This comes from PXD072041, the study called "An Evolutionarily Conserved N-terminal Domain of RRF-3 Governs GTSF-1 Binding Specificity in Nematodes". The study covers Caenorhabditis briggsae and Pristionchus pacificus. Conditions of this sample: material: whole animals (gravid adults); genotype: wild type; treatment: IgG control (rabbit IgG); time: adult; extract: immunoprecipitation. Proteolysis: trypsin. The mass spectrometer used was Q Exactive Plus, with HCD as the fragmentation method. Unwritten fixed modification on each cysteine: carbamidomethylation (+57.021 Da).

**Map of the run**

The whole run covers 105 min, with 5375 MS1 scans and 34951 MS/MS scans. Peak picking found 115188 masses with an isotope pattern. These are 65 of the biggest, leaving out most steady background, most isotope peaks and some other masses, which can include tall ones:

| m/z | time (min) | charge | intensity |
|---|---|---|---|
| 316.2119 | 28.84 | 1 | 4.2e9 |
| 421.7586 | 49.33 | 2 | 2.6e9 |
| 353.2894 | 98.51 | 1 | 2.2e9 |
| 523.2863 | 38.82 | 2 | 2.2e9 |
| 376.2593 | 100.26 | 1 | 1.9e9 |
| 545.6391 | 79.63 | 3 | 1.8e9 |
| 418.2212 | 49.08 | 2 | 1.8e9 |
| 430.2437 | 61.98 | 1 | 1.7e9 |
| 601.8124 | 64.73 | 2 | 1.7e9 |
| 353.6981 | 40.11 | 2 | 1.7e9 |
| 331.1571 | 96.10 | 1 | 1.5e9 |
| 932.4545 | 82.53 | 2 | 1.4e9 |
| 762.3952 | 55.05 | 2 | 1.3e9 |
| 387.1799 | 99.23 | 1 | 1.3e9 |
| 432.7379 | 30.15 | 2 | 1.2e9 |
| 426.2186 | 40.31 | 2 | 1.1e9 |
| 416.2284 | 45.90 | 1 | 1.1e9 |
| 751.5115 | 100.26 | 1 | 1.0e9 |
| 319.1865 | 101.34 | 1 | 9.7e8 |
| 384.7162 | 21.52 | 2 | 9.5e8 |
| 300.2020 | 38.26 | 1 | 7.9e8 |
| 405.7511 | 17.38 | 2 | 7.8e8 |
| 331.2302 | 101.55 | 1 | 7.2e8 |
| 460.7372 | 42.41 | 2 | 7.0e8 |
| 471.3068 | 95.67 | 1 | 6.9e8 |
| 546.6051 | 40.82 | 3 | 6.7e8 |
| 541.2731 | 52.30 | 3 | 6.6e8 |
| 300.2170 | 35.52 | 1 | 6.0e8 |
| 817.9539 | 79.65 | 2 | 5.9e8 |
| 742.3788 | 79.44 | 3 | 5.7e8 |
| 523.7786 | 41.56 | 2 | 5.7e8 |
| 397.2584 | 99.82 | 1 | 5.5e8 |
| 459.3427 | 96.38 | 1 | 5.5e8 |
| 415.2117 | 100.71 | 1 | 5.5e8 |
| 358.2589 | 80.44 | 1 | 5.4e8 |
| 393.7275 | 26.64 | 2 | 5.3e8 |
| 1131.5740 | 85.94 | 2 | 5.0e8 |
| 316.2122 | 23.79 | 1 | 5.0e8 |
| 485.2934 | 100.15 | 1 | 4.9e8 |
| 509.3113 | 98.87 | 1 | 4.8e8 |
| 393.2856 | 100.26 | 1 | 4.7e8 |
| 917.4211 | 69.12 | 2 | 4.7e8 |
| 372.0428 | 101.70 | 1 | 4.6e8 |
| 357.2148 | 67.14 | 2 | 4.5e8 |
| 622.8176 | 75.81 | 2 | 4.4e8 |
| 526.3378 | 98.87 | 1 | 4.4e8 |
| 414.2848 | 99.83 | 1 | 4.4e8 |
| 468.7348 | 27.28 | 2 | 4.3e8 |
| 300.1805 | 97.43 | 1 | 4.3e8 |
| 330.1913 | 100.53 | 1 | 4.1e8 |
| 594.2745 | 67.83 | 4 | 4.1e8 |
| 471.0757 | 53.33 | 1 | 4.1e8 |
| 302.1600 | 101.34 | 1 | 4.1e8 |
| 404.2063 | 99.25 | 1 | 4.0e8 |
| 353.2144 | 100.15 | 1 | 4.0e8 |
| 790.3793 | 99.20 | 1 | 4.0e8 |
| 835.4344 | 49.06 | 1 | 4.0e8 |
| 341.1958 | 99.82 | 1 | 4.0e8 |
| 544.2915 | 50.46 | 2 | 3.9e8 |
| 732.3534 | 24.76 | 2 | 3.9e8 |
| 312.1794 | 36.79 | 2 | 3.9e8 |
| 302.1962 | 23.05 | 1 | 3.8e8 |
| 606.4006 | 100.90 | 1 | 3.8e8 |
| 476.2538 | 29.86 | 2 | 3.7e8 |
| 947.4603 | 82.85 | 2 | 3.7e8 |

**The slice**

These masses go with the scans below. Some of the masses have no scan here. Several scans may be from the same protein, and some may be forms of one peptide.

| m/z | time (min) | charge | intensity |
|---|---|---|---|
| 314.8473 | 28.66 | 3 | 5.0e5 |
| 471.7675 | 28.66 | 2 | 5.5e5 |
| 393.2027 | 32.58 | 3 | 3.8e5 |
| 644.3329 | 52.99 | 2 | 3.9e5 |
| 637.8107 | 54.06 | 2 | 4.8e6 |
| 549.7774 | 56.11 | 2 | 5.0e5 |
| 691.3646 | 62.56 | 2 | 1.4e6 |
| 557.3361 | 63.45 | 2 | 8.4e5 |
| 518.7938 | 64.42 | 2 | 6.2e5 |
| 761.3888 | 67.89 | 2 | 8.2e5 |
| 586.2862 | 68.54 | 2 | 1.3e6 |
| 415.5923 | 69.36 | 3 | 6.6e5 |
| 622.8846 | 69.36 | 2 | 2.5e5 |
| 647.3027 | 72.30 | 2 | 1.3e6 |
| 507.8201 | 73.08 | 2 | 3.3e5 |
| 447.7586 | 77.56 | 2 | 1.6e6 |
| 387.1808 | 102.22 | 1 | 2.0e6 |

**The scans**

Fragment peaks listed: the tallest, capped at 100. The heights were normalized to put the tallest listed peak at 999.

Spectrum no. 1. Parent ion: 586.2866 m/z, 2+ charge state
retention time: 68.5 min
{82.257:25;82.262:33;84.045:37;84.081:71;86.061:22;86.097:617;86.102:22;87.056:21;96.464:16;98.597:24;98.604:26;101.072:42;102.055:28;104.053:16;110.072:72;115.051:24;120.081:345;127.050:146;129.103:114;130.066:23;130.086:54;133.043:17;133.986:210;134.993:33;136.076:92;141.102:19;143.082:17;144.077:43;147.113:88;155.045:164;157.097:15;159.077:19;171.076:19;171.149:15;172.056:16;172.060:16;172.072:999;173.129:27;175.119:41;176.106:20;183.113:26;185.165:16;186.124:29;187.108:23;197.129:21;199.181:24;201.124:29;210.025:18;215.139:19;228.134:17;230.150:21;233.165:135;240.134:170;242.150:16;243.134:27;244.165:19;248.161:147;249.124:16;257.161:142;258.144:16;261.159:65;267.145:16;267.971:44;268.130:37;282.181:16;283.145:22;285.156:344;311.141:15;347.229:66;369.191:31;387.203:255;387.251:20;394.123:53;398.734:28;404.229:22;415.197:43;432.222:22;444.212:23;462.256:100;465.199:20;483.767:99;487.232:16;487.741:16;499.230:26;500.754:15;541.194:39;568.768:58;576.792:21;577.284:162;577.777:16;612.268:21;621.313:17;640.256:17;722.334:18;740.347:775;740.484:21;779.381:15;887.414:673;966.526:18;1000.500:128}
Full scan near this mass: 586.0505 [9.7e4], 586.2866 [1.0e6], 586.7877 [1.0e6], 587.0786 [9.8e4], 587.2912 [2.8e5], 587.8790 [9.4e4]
Fragment ions:
immonium K-NH3 84.081
immonium L/I 86.097
immonium N 87.056
immonium F 120.081
y1-H2O 129.103
y1-NH3 130.086
immonium Y 136.076
a2 144.077
y1 147.113
b2-NH3 155.045
b2 172.072
int VT-CO 173.129
int VT-H2O 183.113
int VT 201.124
int NL 228.134
y2-H2O 230.150
int LF-CO 233.165
y2 248.161
a3 257.161
int LF 261.159
b3-H2O 267.145
b3-NH3 268.130
int FY-CO 283.145
b3 285.156
int FY 311.141
y3 347.229
int YDD 394.123
a4 404.229
b4-NH3 415.197
b4 432.222
y7^2 444.212
y4 462.256
y8^2 500.754
int FYDD 541.194
y5 577.284
precursor-NH3^2 577.777
y6-H2O 722.334
y6 740.347
y7 887.414
y8 1000.500
Candidate sequences:
  GNLFYDDVTK 0.99
Source protein: 4-hydroxyphenylpyruvate dioxygenase (WBGene00104519, A0A8R1YFM2, Pristionchus pacificus)

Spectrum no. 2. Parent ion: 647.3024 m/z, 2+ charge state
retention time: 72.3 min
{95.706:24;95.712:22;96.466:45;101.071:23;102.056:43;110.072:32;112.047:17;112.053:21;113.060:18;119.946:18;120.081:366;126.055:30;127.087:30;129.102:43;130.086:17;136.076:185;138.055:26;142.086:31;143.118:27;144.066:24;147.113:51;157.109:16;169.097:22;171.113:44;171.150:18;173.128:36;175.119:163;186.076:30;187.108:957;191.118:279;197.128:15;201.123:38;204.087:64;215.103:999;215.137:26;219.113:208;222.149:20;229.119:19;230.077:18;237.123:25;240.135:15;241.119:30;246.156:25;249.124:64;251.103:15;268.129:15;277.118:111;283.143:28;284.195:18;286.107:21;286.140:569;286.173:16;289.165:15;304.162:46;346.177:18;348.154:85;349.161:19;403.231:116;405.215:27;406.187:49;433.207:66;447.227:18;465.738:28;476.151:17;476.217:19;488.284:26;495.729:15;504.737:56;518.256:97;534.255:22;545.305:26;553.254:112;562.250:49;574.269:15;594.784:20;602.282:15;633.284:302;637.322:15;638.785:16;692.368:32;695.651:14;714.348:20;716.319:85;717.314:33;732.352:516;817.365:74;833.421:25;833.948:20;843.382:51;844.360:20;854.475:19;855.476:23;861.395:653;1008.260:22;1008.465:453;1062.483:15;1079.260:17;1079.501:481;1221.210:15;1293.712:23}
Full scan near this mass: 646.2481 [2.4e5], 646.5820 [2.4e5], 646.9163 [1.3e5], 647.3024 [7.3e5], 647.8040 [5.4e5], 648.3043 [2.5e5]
Fragment ions:
immonium E 102.056
immonium F 120.081
int VA-CO 143.118
y1-H2O 157.109
int VA 171.113
y1 175.119
a2 187.108
int AF-CO 191.118
int EV-CO 201.123
b2 215.103
int AF 219.113
int EV 229.119
int FE-CO 249.124
b3-H2O 268.129
int FE 277.118
b3 286.140
y2 304.162
int AFE 348.154
y3 403.231
a4 405.215
b4 433.207
int VAFE 447.227
y8-H2O^2 495.729
y8^2 504.737
y4 518.256
a5 534.255
b5 562.250
y5 633.284
precursor-NH3^2 638.785
y6-H2O 714.348
y6 732.352
y7-H2O 843.382
y7 861.395
y8 1008.465
y9-NH3 1062.483
y9 1079.501
Candidate sequences:
  DVAFEVDDVER 0.99
Source protein: 4-hydroxyphenylpyruvate dioxygenase (WBGene00104519, A0A8R1YFM2, Pristionchus pacificus)

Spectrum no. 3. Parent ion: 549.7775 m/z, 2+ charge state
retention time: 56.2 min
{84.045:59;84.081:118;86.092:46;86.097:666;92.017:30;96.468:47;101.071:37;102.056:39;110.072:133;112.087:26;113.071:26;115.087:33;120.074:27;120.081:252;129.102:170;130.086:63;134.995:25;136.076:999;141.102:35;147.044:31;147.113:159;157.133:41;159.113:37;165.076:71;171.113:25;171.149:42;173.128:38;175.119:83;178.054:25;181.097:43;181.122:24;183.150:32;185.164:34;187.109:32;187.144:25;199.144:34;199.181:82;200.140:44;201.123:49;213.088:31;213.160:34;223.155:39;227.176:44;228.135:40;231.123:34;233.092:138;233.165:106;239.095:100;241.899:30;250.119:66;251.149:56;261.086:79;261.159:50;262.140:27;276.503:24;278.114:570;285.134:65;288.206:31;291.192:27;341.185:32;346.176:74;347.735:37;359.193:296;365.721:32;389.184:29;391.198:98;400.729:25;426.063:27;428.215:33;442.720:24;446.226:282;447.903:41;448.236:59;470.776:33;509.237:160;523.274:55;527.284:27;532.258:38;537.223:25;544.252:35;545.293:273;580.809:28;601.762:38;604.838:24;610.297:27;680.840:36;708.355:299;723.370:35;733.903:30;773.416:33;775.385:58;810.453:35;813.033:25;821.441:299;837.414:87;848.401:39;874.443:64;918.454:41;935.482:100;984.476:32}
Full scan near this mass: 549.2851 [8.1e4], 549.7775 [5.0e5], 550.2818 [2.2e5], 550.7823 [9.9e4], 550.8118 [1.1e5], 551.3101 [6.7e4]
Fragment ions:
immonium K-NH3 84.081
immonium L/I 86.097
y1-H2O 129.102
y1-NH3 130.086
immonium Y 136.076
y1 147.113
int VS-CO 159.113
int VS 187.109
int NL-CO 200.140
int PD 213.088
int NL 228.135
a2 250.119
b2-NH3 261.086
y2 262.140
b2 278.114
y3-H2O 341.185
y3 359.193
b3 391.198
y4-H2O 428.215
y4 446.226
y5-H2O 527.284
y5 545.293
y6 708.355
y7 821.441
b7 837.414
y8-NH3 918.454
y8 935.482
Candidate sequences:
  YNLYVSPDK 0.99
Source protein: Phosphatidylinositol-3-phosphatase SAC1 (WBGene00272030, A0A2A6BN31, Pristionchus pacificus)

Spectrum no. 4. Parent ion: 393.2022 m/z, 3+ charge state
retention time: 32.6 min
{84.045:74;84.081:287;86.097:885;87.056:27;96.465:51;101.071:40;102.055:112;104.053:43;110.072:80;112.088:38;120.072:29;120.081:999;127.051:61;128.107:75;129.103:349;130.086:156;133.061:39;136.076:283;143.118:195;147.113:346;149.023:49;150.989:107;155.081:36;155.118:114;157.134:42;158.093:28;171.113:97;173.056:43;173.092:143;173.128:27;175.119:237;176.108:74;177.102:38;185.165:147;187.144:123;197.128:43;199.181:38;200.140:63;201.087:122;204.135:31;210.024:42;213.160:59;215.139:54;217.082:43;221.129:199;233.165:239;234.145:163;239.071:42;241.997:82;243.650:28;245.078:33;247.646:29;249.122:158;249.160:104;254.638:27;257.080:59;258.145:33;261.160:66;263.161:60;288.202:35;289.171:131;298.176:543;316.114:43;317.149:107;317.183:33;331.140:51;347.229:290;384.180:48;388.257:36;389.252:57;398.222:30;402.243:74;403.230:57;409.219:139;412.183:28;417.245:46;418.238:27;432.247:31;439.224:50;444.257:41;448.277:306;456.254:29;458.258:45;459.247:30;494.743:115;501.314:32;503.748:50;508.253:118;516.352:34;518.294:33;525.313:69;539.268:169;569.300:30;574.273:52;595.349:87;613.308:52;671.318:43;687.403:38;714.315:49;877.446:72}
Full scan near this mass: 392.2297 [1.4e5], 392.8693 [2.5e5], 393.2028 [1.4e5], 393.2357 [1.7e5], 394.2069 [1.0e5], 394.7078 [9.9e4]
Fragment ions:
immonium E-H2O 84.045
immonium K-NH3 84.081
immonium L/I 86.097
immonium Q 101.071
immonium E 102.055
immonium M 104.053
y1-H2O 129.103
y1-NH3 130.086
a2 143.118
y1 147.113
b2 171.113
y2-NH3 258.145
int AED 316.114
y3 388.257
y7^2 439.224
y8-H2O^2 494.743
y8^2 503.748
y4 516.352
y9^2 539.268
y7 877.446
Candidate sequences:
  VAEDMDKLQK with an M+1 precursor 0.70
  another sequence or form 0.30
Source protein: 4-hydroxyphenylpyruvate dioxygenase (WBGene00104519, A0A8R1YFM2, Pristionchus pacificus), if the peptide is right

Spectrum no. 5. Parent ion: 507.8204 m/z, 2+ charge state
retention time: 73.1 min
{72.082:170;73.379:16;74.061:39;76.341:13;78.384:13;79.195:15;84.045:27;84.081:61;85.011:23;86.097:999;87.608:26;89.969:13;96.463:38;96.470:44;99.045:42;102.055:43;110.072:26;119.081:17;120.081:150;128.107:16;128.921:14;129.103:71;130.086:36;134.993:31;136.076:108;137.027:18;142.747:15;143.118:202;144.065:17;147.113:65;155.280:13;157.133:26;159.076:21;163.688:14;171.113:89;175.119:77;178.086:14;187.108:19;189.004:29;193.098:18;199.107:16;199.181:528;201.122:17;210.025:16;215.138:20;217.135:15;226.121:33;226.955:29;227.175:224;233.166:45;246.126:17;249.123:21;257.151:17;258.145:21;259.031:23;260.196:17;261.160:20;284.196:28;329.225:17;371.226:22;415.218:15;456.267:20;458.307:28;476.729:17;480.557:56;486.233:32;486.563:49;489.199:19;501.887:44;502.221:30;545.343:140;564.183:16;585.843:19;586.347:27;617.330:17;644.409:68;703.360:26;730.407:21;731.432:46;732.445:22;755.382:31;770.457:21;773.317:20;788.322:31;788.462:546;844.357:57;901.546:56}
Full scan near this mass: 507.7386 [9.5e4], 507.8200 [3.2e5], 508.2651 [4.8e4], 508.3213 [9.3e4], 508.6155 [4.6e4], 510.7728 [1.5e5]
Fragment ions:
immonium V 72.082
immonium L/I 86.097
int LG-CO 143.118
int SA 159.076
int LG 171.113
y1 175.119
int SV 187.108
a2 199.181
b2 227.175
int LGS 258.145
b3 284.196
b4 371.226
y4 458.307
y5 545.343
y6 644.409
y8-H2O 770.457
y8 788.462
y9 901.546
Candidate sequences:
  LLGSVSAIVR 0.90
Source protein: Uncharacterized protein (WBGene00113524, A0A2A6CZA4, Pristionchus pacificus)

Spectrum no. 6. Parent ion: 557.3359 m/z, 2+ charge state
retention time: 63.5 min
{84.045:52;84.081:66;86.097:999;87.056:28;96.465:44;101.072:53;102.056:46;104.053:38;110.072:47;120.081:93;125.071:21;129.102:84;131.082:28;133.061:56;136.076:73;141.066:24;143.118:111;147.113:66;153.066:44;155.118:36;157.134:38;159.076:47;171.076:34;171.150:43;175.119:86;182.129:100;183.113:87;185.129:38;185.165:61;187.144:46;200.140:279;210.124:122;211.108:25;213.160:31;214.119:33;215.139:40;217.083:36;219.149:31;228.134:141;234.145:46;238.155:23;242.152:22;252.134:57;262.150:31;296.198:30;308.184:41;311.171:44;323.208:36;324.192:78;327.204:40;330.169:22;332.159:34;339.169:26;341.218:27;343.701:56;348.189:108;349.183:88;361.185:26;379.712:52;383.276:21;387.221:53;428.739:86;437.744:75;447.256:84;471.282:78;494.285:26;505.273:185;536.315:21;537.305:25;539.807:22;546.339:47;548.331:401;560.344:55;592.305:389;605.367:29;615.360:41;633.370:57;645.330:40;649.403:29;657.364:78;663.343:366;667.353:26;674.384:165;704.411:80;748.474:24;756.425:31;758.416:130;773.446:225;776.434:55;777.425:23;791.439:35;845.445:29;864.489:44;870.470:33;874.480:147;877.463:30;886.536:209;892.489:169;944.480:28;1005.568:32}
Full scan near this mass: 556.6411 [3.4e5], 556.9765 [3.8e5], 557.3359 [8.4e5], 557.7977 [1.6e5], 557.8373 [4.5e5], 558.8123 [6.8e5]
Fragment ions:
immonium Q-NH3 84.045
immonium K-NH3 84.081
immonium L/I 86.097
immonium N 87.056
a1 101.072
y1-H2O 129.102
y1 147.113
int VI-CO 185.165
a2 200.140
b2-H2O 210.124
b2-NH3 211.108
int VI 213.160
int VN 214.119
b2 228.134
y2 234.145
b3-H2O 323.208
b3-NH3 324.192
int IVN 327.204
b3 341.218
y3 348.189
y4 447.256
b5-H2O 536.315
b5-NH3 537.305
precursor-H2O^2 548.331
y5 560.344
b6-H2O 649.403
y6 674.384
b7-H2O 748.474
y7-NH3 756.425
y7 773.446
y8 886.536
Candidate sequences:
  QVIVNLVNSK 0.99
Source protein: Phosphatidylinositol-3-phosphatase SAC1 (WBGene00272030, A0A2A6BN31, Pristionchus pacificus)

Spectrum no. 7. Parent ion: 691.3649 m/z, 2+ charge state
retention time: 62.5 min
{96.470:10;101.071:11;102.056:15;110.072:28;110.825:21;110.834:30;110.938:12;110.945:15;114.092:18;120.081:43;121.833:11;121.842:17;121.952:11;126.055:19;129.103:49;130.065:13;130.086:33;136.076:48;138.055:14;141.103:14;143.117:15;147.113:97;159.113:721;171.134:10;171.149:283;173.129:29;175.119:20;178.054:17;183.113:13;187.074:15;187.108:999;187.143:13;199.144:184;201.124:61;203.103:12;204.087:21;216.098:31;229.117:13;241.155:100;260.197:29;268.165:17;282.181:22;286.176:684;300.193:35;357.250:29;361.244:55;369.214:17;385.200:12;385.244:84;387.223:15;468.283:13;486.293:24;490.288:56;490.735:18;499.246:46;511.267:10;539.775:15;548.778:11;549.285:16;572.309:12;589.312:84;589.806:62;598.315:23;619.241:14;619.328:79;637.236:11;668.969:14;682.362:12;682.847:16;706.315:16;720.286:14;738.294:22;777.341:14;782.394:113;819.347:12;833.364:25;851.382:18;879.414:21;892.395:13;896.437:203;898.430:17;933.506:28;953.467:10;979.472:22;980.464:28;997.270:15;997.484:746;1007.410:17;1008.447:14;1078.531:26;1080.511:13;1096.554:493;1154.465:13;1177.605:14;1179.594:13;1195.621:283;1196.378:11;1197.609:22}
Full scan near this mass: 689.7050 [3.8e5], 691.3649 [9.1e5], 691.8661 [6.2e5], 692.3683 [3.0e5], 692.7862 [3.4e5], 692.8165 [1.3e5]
Fragment ions:
immonium E 102.056
y1-H2O 129.103
y1-NH3 130.086
immonium Y 136.076
y1 147.113
a2 159.113
int VV-CO 171.149
int VT-CO 173.129
int VT-H2O 183.113
b2 187.108
int VV 199.144
int VT 201.124
int TN 216.098
y2 260.197
b3-H2O 268.165
int VVT-H2O 282.181
b3 286.176
int VVT 300.193
a4 357.250
y3 361.244
b4 385.244
b5-H2O 468.283
b5 486.293
y4 490.288
y8-NH3^2 490.735
y8^2 499.246
y9-H2O^2 539.775
y9^2 548.778
y10-H2O^2 589.312
y10-NH3^2 589.806
y10^2 598.315
y5 619.328
precursor-H2O^2 682.362
precursor-NH3^2 682.847
y6 782.394
y7-NH3 879.414
y7 896.437
y8-H2O 979.472
y8-NH3 980.464
y8 997.484
y9 1096.554
y10-H2O 1177.605
y10 1195.621
Candidate sequences:
  SVVVTNYEETIK 0.99
Source protein: 4-hydroxyphenylpyruvate dioxygenase (WBGene00104519, A0A8R1YFM2, Pristionchus pacificus)

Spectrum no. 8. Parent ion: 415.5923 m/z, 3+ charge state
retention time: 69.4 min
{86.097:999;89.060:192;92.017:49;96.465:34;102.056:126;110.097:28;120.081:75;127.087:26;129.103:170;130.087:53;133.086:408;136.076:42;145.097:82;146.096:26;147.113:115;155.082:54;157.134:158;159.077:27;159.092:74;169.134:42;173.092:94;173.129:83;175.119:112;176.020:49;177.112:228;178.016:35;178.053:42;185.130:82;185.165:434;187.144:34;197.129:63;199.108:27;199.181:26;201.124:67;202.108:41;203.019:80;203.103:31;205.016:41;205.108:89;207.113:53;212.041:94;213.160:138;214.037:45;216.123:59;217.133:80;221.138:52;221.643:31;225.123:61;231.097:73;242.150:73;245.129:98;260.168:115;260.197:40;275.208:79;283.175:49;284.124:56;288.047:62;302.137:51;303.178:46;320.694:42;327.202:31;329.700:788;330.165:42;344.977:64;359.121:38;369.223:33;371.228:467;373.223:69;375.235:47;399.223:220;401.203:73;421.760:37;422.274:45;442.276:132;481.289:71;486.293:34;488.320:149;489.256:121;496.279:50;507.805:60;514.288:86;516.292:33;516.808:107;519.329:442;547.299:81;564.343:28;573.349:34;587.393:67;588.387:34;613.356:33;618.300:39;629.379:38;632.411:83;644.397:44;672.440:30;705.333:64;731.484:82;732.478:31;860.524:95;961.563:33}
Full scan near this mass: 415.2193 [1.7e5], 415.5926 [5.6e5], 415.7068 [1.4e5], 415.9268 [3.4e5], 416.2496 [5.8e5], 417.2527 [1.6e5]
Fragment ions:
immonium L/I 86.097
immonium E 102.056
immonium F 120.081
y1-H2O 129.103
y1-NH3 130.087
y1 147.113
a2 185.165
b2 213.160
y4^2 260.168
y2 275.208
int ATE-H2O 284.124
int ATE 302.137
int TEV 330.165
int PFK 373.223
int ATEV 401.203
y7-H2O^2 421.760
y3 422.274
y8^2 481.289
a5 486.293
b5-H2O 496.279
y9-H2O^2 507.805
b5 514.288
y9^2 516.808
y4 519.329
y10-H2O^2 564.343
y10^2 573.349
b6 613.356
y5 632.411
y6 731.484
y7 860.524
y8 961.563
Candidate sequences:
  VLATEVIPFKK 0.99
Source protein: Phosphatidylinositol-3-phosphatase SAC1 (WBGene00272030, A0A2A6BN31, Pristionchus pacificus)

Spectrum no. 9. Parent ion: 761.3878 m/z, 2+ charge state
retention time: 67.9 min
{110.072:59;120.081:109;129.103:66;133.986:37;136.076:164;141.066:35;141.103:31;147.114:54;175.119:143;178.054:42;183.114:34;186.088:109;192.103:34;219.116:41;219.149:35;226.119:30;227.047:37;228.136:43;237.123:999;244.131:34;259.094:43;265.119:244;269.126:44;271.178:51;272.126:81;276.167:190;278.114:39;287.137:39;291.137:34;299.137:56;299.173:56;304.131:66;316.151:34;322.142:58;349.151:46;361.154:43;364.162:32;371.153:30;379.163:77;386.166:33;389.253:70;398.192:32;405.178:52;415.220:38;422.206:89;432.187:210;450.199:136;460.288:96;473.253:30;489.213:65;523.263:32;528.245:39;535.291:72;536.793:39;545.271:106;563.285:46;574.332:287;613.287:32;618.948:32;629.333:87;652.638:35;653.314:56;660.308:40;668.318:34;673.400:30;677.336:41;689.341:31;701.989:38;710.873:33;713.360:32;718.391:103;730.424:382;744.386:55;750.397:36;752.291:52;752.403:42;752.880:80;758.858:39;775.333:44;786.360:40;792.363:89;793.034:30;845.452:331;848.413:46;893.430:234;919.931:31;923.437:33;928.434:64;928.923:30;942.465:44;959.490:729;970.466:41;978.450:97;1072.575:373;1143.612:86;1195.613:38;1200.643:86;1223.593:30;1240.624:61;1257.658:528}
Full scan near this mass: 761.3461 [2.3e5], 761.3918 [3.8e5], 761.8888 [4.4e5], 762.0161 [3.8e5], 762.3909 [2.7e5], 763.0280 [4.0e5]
Fragment ions:
immonium Y 136.076
y1 175.119
int NA 186.088
int LN 228.136
a2 237.123
b2 265.119
int DGV 272.126
y2 276.167
int YGG 278.114
int ALN 299.173
b3-H2O 304.131
b3 322.142
int YGGA 349.151
b4-H2O 361.154
b4 379.163
int NDGV 386.166
y3 389.253
a5 422.206
b5-H2O 432.187
b5 450.199
y4 460.288
a6 535.291
y10^2 536.793
b6-H2O 545.271
b6 563.285
y5 574.332
y13^2 629.333
b7-NH3 660.308
y6 673.400
b7 677.336
y14^2 710.873
y7 730.424
precursor-NH3^2 752.880
b8-NH3 775.333
b8 792.363
y8 845.452
y9-NH3 942.465
y9 959.490
y10 1072.575
y11 1143.612
y12 1200.643
y13-NH3 1240.624
y13 1257.658
Candidate sequences:
  TYGGALNDGVNAITR 0.99
Source protein: Phosphatidylinositol-3-phosphatase SAC1 (WBGene00272030, A0A2A6BN31, Pristionchus pacificus)

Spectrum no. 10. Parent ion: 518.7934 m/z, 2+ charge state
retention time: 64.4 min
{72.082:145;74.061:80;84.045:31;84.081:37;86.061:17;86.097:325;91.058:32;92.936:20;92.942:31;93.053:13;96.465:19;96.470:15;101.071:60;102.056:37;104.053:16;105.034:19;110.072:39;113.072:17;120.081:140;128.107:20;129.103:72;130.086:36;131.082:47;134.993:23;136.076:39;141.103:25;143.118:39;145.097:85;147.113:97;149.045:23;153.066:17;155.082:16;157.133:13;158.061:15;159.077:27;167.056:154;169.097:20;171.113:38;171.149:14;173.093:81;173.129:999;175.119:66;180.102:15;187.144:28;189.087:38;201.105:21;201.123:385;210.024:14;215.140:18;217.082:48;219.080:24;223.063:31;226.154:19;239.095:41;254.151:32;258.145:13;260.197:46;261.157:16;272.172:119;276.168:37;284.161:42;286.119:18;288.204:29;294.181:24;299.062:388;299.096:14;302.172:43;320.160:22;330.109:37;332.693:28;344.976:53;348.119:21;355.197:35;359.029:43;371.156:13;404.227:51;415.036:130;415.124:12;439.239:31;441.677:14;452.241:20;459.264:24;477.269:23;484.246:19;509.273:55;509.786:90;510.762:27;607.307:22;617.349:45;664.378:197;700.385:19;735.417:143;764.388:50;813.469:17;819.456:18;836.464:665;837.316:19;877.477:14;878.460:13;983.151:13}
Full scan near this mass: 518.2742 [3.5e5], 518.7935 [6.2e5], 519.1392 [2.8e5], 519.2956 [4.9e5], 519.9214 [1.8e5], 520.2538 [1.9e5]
Fragment ions:
immonium V 72.082
a1 74.061
immonium Q-NH3 84.045
immonium L/I 86.097
immonium Q 101.071
immonium F 120.081
int TA-CO 145.097
int TA-H2O 155.082
int TA 173.093
a2 173.129
y1 175.119
b2 201.123
y2 276.168
b3-H2O 284.161
b3 302.172
int TAF 320.160
y5^2 332.693
b4-H2O 355.197
y3 404.227
y8-H2O^2 459.264
precursor-H2O^2 509.786
y5 664.378
y6 735.417
y7 836.464
Candidate sequences:
  TVTAFLQTR 0.98
Source protein: Phosphatidylinositol-3-phosphatase SAC1 (WBGene00272030, A0A2A6BN31, Pristionchus pacificus)

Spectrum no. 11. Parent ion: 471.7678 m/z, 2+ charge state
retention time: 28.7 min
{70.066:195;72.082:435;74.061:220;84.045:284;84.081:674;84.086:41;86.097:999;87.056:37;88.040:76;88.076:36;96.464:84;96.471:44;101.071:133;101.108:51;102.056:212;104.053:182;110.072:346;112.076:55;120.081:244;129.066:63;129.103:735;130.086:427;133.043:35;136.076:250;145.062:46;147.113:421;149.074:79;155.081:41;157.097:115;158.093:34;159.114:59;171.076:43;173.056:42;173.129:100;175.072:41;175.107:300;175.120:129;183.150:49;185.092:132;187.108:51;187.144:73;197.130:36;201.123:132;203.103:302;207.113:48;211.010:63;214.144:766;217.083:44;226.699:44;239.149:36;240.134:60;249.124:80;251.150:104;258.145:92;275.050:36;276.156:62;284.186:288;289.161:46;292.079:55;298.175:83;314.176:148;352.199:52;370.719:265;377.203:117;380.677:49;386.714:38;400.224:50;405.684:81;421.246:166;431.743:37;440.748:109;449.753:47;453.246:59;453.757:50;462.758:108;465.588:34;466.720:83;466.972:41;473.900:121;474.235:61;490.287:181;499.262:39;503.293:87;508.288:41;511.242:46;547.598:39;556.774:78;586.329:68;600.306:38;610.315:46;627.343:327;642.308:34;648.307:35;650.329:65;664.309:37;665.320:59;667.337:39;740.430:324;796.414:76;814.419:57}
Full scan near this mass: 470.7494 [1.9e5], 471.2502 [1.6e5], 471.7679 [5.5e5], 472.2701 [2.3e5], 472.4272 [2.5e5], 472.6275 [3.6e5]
Fragment ions:
a1 74.061
immonium E-H2O 84.045
immonium K-NH3 84.081
immonium L/I 86.097
immonium K 101.108
immonium E 102.056
immonium H 110.072
y1-H2O 129.103
y1-NH3 130.086
y1 147.113
a2 175.107
b2-H2O 185.092
b2 203.103
y2-H2O 258.145
y2 276.156
b3-H2O 298.175
y5^2 314.176
int TLH 352.199
y6^2 370.719
y3 377.203
y7^2 421.246
b4 453.246
precursor-H2O^2 462.758
y4 490.287
y5-NH3 610.315
y5 627.343
y6 740.430
b7 796.414
Candidate sequences:
  TTLHLTEK 0.99
Source protein: Phosphatidylinositol-3-phosphatase SAC1 (WBGene00272030, A0A2A6BN31, Pristionchus pacificus)

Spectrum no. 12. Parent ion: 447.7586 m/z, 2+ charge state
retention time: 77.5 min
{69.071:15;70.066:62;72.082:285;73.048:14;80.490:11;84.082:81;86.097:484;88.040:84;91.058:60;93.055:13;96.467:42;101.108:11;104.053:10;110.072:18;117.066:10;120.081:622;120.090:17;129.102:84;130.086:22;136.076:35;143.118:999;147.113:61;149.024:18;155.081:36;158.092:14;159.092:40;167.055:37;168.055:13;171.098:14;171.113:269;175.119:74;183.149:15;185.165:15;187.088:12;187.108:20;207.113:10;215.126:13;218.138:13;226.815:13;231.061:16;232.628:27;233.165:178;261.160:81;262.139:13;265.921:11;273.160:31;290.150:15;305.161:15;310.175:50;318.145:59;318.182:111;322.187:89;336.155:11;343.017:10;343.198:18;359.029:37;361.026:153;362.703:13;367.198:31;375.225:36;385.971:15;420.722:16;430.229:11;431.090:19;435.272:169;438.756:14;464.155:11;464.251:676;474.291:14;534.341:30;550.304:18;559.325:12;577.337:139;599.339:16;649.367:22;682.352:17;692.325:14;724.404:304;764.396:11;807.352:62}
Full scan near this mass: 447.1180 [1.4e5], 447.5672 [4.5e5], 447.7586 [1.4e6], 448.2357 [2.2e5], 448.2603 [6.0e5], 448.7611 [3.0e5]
Fragment ions:
immonium P 70.066
immonium K-NH3 84.082
immonium L/I 86.097
immonium K 101.108
immonium F 120.081
y1-H2O 129.102
y1-NH3 130.086
immonium Y 136.076
a2 143.118
y1 147.113
int PG 155.081
b2 171.113
y4^2 232.628
int LF-CO 233.165
int LF 261.160
y2 310.175
int PGY 318.145
b3 318.182
y6^2 362.703
y3 367.198
precursor-H2O^2 438.756
y4 464.251
y5 577.337
y6 724.404
Candidate sequences:
  GLFLPGYK 0.99
Source protein: 4-hydroxyphenylpyruvate dioxygenase (WBGene00104519, A0A8R1YFM2, Pristionchus pacificus)

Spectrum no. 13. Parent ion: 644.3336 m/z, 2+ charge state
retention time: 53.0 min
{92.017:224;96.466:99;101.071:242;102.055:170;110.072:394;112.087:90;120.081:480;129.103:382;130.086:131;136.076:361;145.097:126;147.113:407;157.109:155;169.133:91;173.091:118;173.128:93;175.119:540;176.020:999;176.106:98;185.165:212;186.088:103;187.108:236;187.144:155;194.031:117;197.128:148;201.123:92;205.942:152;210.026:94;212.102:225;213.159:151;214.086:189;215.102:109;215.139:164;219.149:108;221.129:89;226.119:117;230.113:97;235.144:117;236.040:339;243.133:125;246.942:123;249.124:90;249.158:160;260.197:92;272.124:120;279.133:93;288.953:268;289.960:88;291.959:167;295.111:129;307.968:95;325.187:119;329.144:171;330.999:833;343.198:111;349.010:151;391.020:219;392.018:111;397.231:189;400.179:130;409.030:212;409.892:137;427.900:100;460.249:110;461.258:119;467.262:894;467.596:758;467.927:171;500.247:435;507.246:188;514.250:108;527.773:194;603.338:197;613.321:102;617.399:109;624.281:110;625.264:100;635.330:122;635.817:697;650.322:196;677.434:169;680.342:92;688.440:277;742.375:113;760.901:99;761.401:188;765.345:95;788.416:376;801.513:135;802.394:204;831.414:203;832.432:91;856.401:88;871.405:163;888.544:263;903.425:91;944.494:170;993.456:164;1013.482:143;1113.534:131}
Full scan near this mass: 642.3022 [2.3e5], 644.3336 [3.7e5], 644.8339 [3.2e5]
Fragment ions:
immonium E 102.055
immonium R-NH3 112.087
y1-H2O 157.109
y1 175.119
b4 500.247
b5 613.321
precursor-H2O^2 635.330
precursor-NH3^2 635.817
b6 742.375
y6 788.416
b7 871.405
y7 903.425
b9 1113.534
Candidate sequences:
  RVEDLEELER 0.90
Source protein: Phosphatidylinositol-3-phosphatase SAC1 (WBGene00272030, A0A2A6BN31, Pristionchus pacificus)

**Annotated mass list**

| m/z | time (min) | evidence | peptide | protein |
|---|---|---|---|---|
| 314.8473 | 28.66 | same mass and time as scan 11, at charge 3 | TTLHLTEK | Phosphatidylinositol-3-phosphatase SAC1 (A0A2A6BN31) |
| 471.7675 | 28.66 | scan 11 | TTLHLTEK | Phosphatidylinositol-3-phosphatase SAC1 (A0A2A6BN31) |
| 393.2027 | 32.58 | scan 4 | VAEDMDKLQK with an M+1 precursor (uncertain) | 4-hydroxyphenylpyruvate dioxygenase (A0A8R1YFM2), if the peptide is right |
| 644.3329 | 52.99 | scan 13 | RVEDLEELER | Phosphatidylinositol-3-phosphatase SAC1 (A0A2A6BN31) |
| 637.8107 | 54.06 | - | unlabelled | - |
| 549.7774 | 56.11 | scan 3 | YNLYVSPDK | Phosphatidylinositol-3-phosphatase SAC1 (A0A2A6BN31) |
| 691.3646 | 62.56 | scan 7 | SVVVTNYEETIK | 4-hydroxyphenylpyruvate dioxygenase (A0A8R1YFM2) |
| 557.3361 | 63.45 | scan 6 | QVIVNLVNSK | Phosphatidylinositol-3-phosphatase SAC1 (A0A2A6BN31) |
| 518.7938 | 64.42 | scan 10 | TVTAFLQTR | Phosphatidylinositol-3-phosphatase SAC1 (A0A2A6BN31) |
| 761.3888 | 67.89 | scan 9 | TYGGALNDGVNAITR | Phosphatidylinositol-3-phosphatase SAC1 (A0A2A6BN31) |
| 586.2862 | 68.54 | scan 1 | GNLFYDDVTK | 4-hydroxyphenylpyruvate dioxygenase (A0A8R1YFM2) |
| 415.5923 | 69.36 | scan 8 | VLATEVIPFKK | Phosphatidylinositol-3-phosphatase SAC1 (A0A2A6BN31) |
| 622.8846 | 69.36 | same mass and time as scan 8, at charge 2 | VLATEVIPFKK | Phosphatidylinositol-3-phosphatase SAC1 (A0A2A6BN31) |
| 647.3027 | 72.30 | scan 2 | DVAFEVDDVER | 4-hydroxyphenylpyruvate dioxygenase (A0A8R1YFM2) |
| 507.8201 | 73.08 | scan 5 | LLGSVSAIVR | Uncharacterized protein (A0A2A6CZA4) |
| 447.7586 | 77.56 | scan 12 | GLFLPGYK | 4-hydroxyphenylpyruvate dioxygenase (A0A8R1YFM2) |
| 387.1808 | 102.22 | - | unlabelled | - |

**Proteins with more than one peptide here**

- Scans 1, 2, 7 and 12: 4 peptides of 4-hydroxyphenylpyruvate dioxygenase (WBGene00104519, A0A8R1YFM2, Pristionchus pacificus). These scans cover residues 93-103, 152-159, 224-235 and 378-387 of its 392 residues. Scan 4 may belong here too.
- Scans 3, 6, 8, 9, 10, 11 and 13: 7 peptides of Phosphatidylinositol-3-phosphatase SAC1 (WBGene00272030, A0A2A6BN31, Pristionchus pacificus). These scans cover residues 13-21, 103-121, 270-278, 324-333, 446-455 and 489-503 of its 603 residues.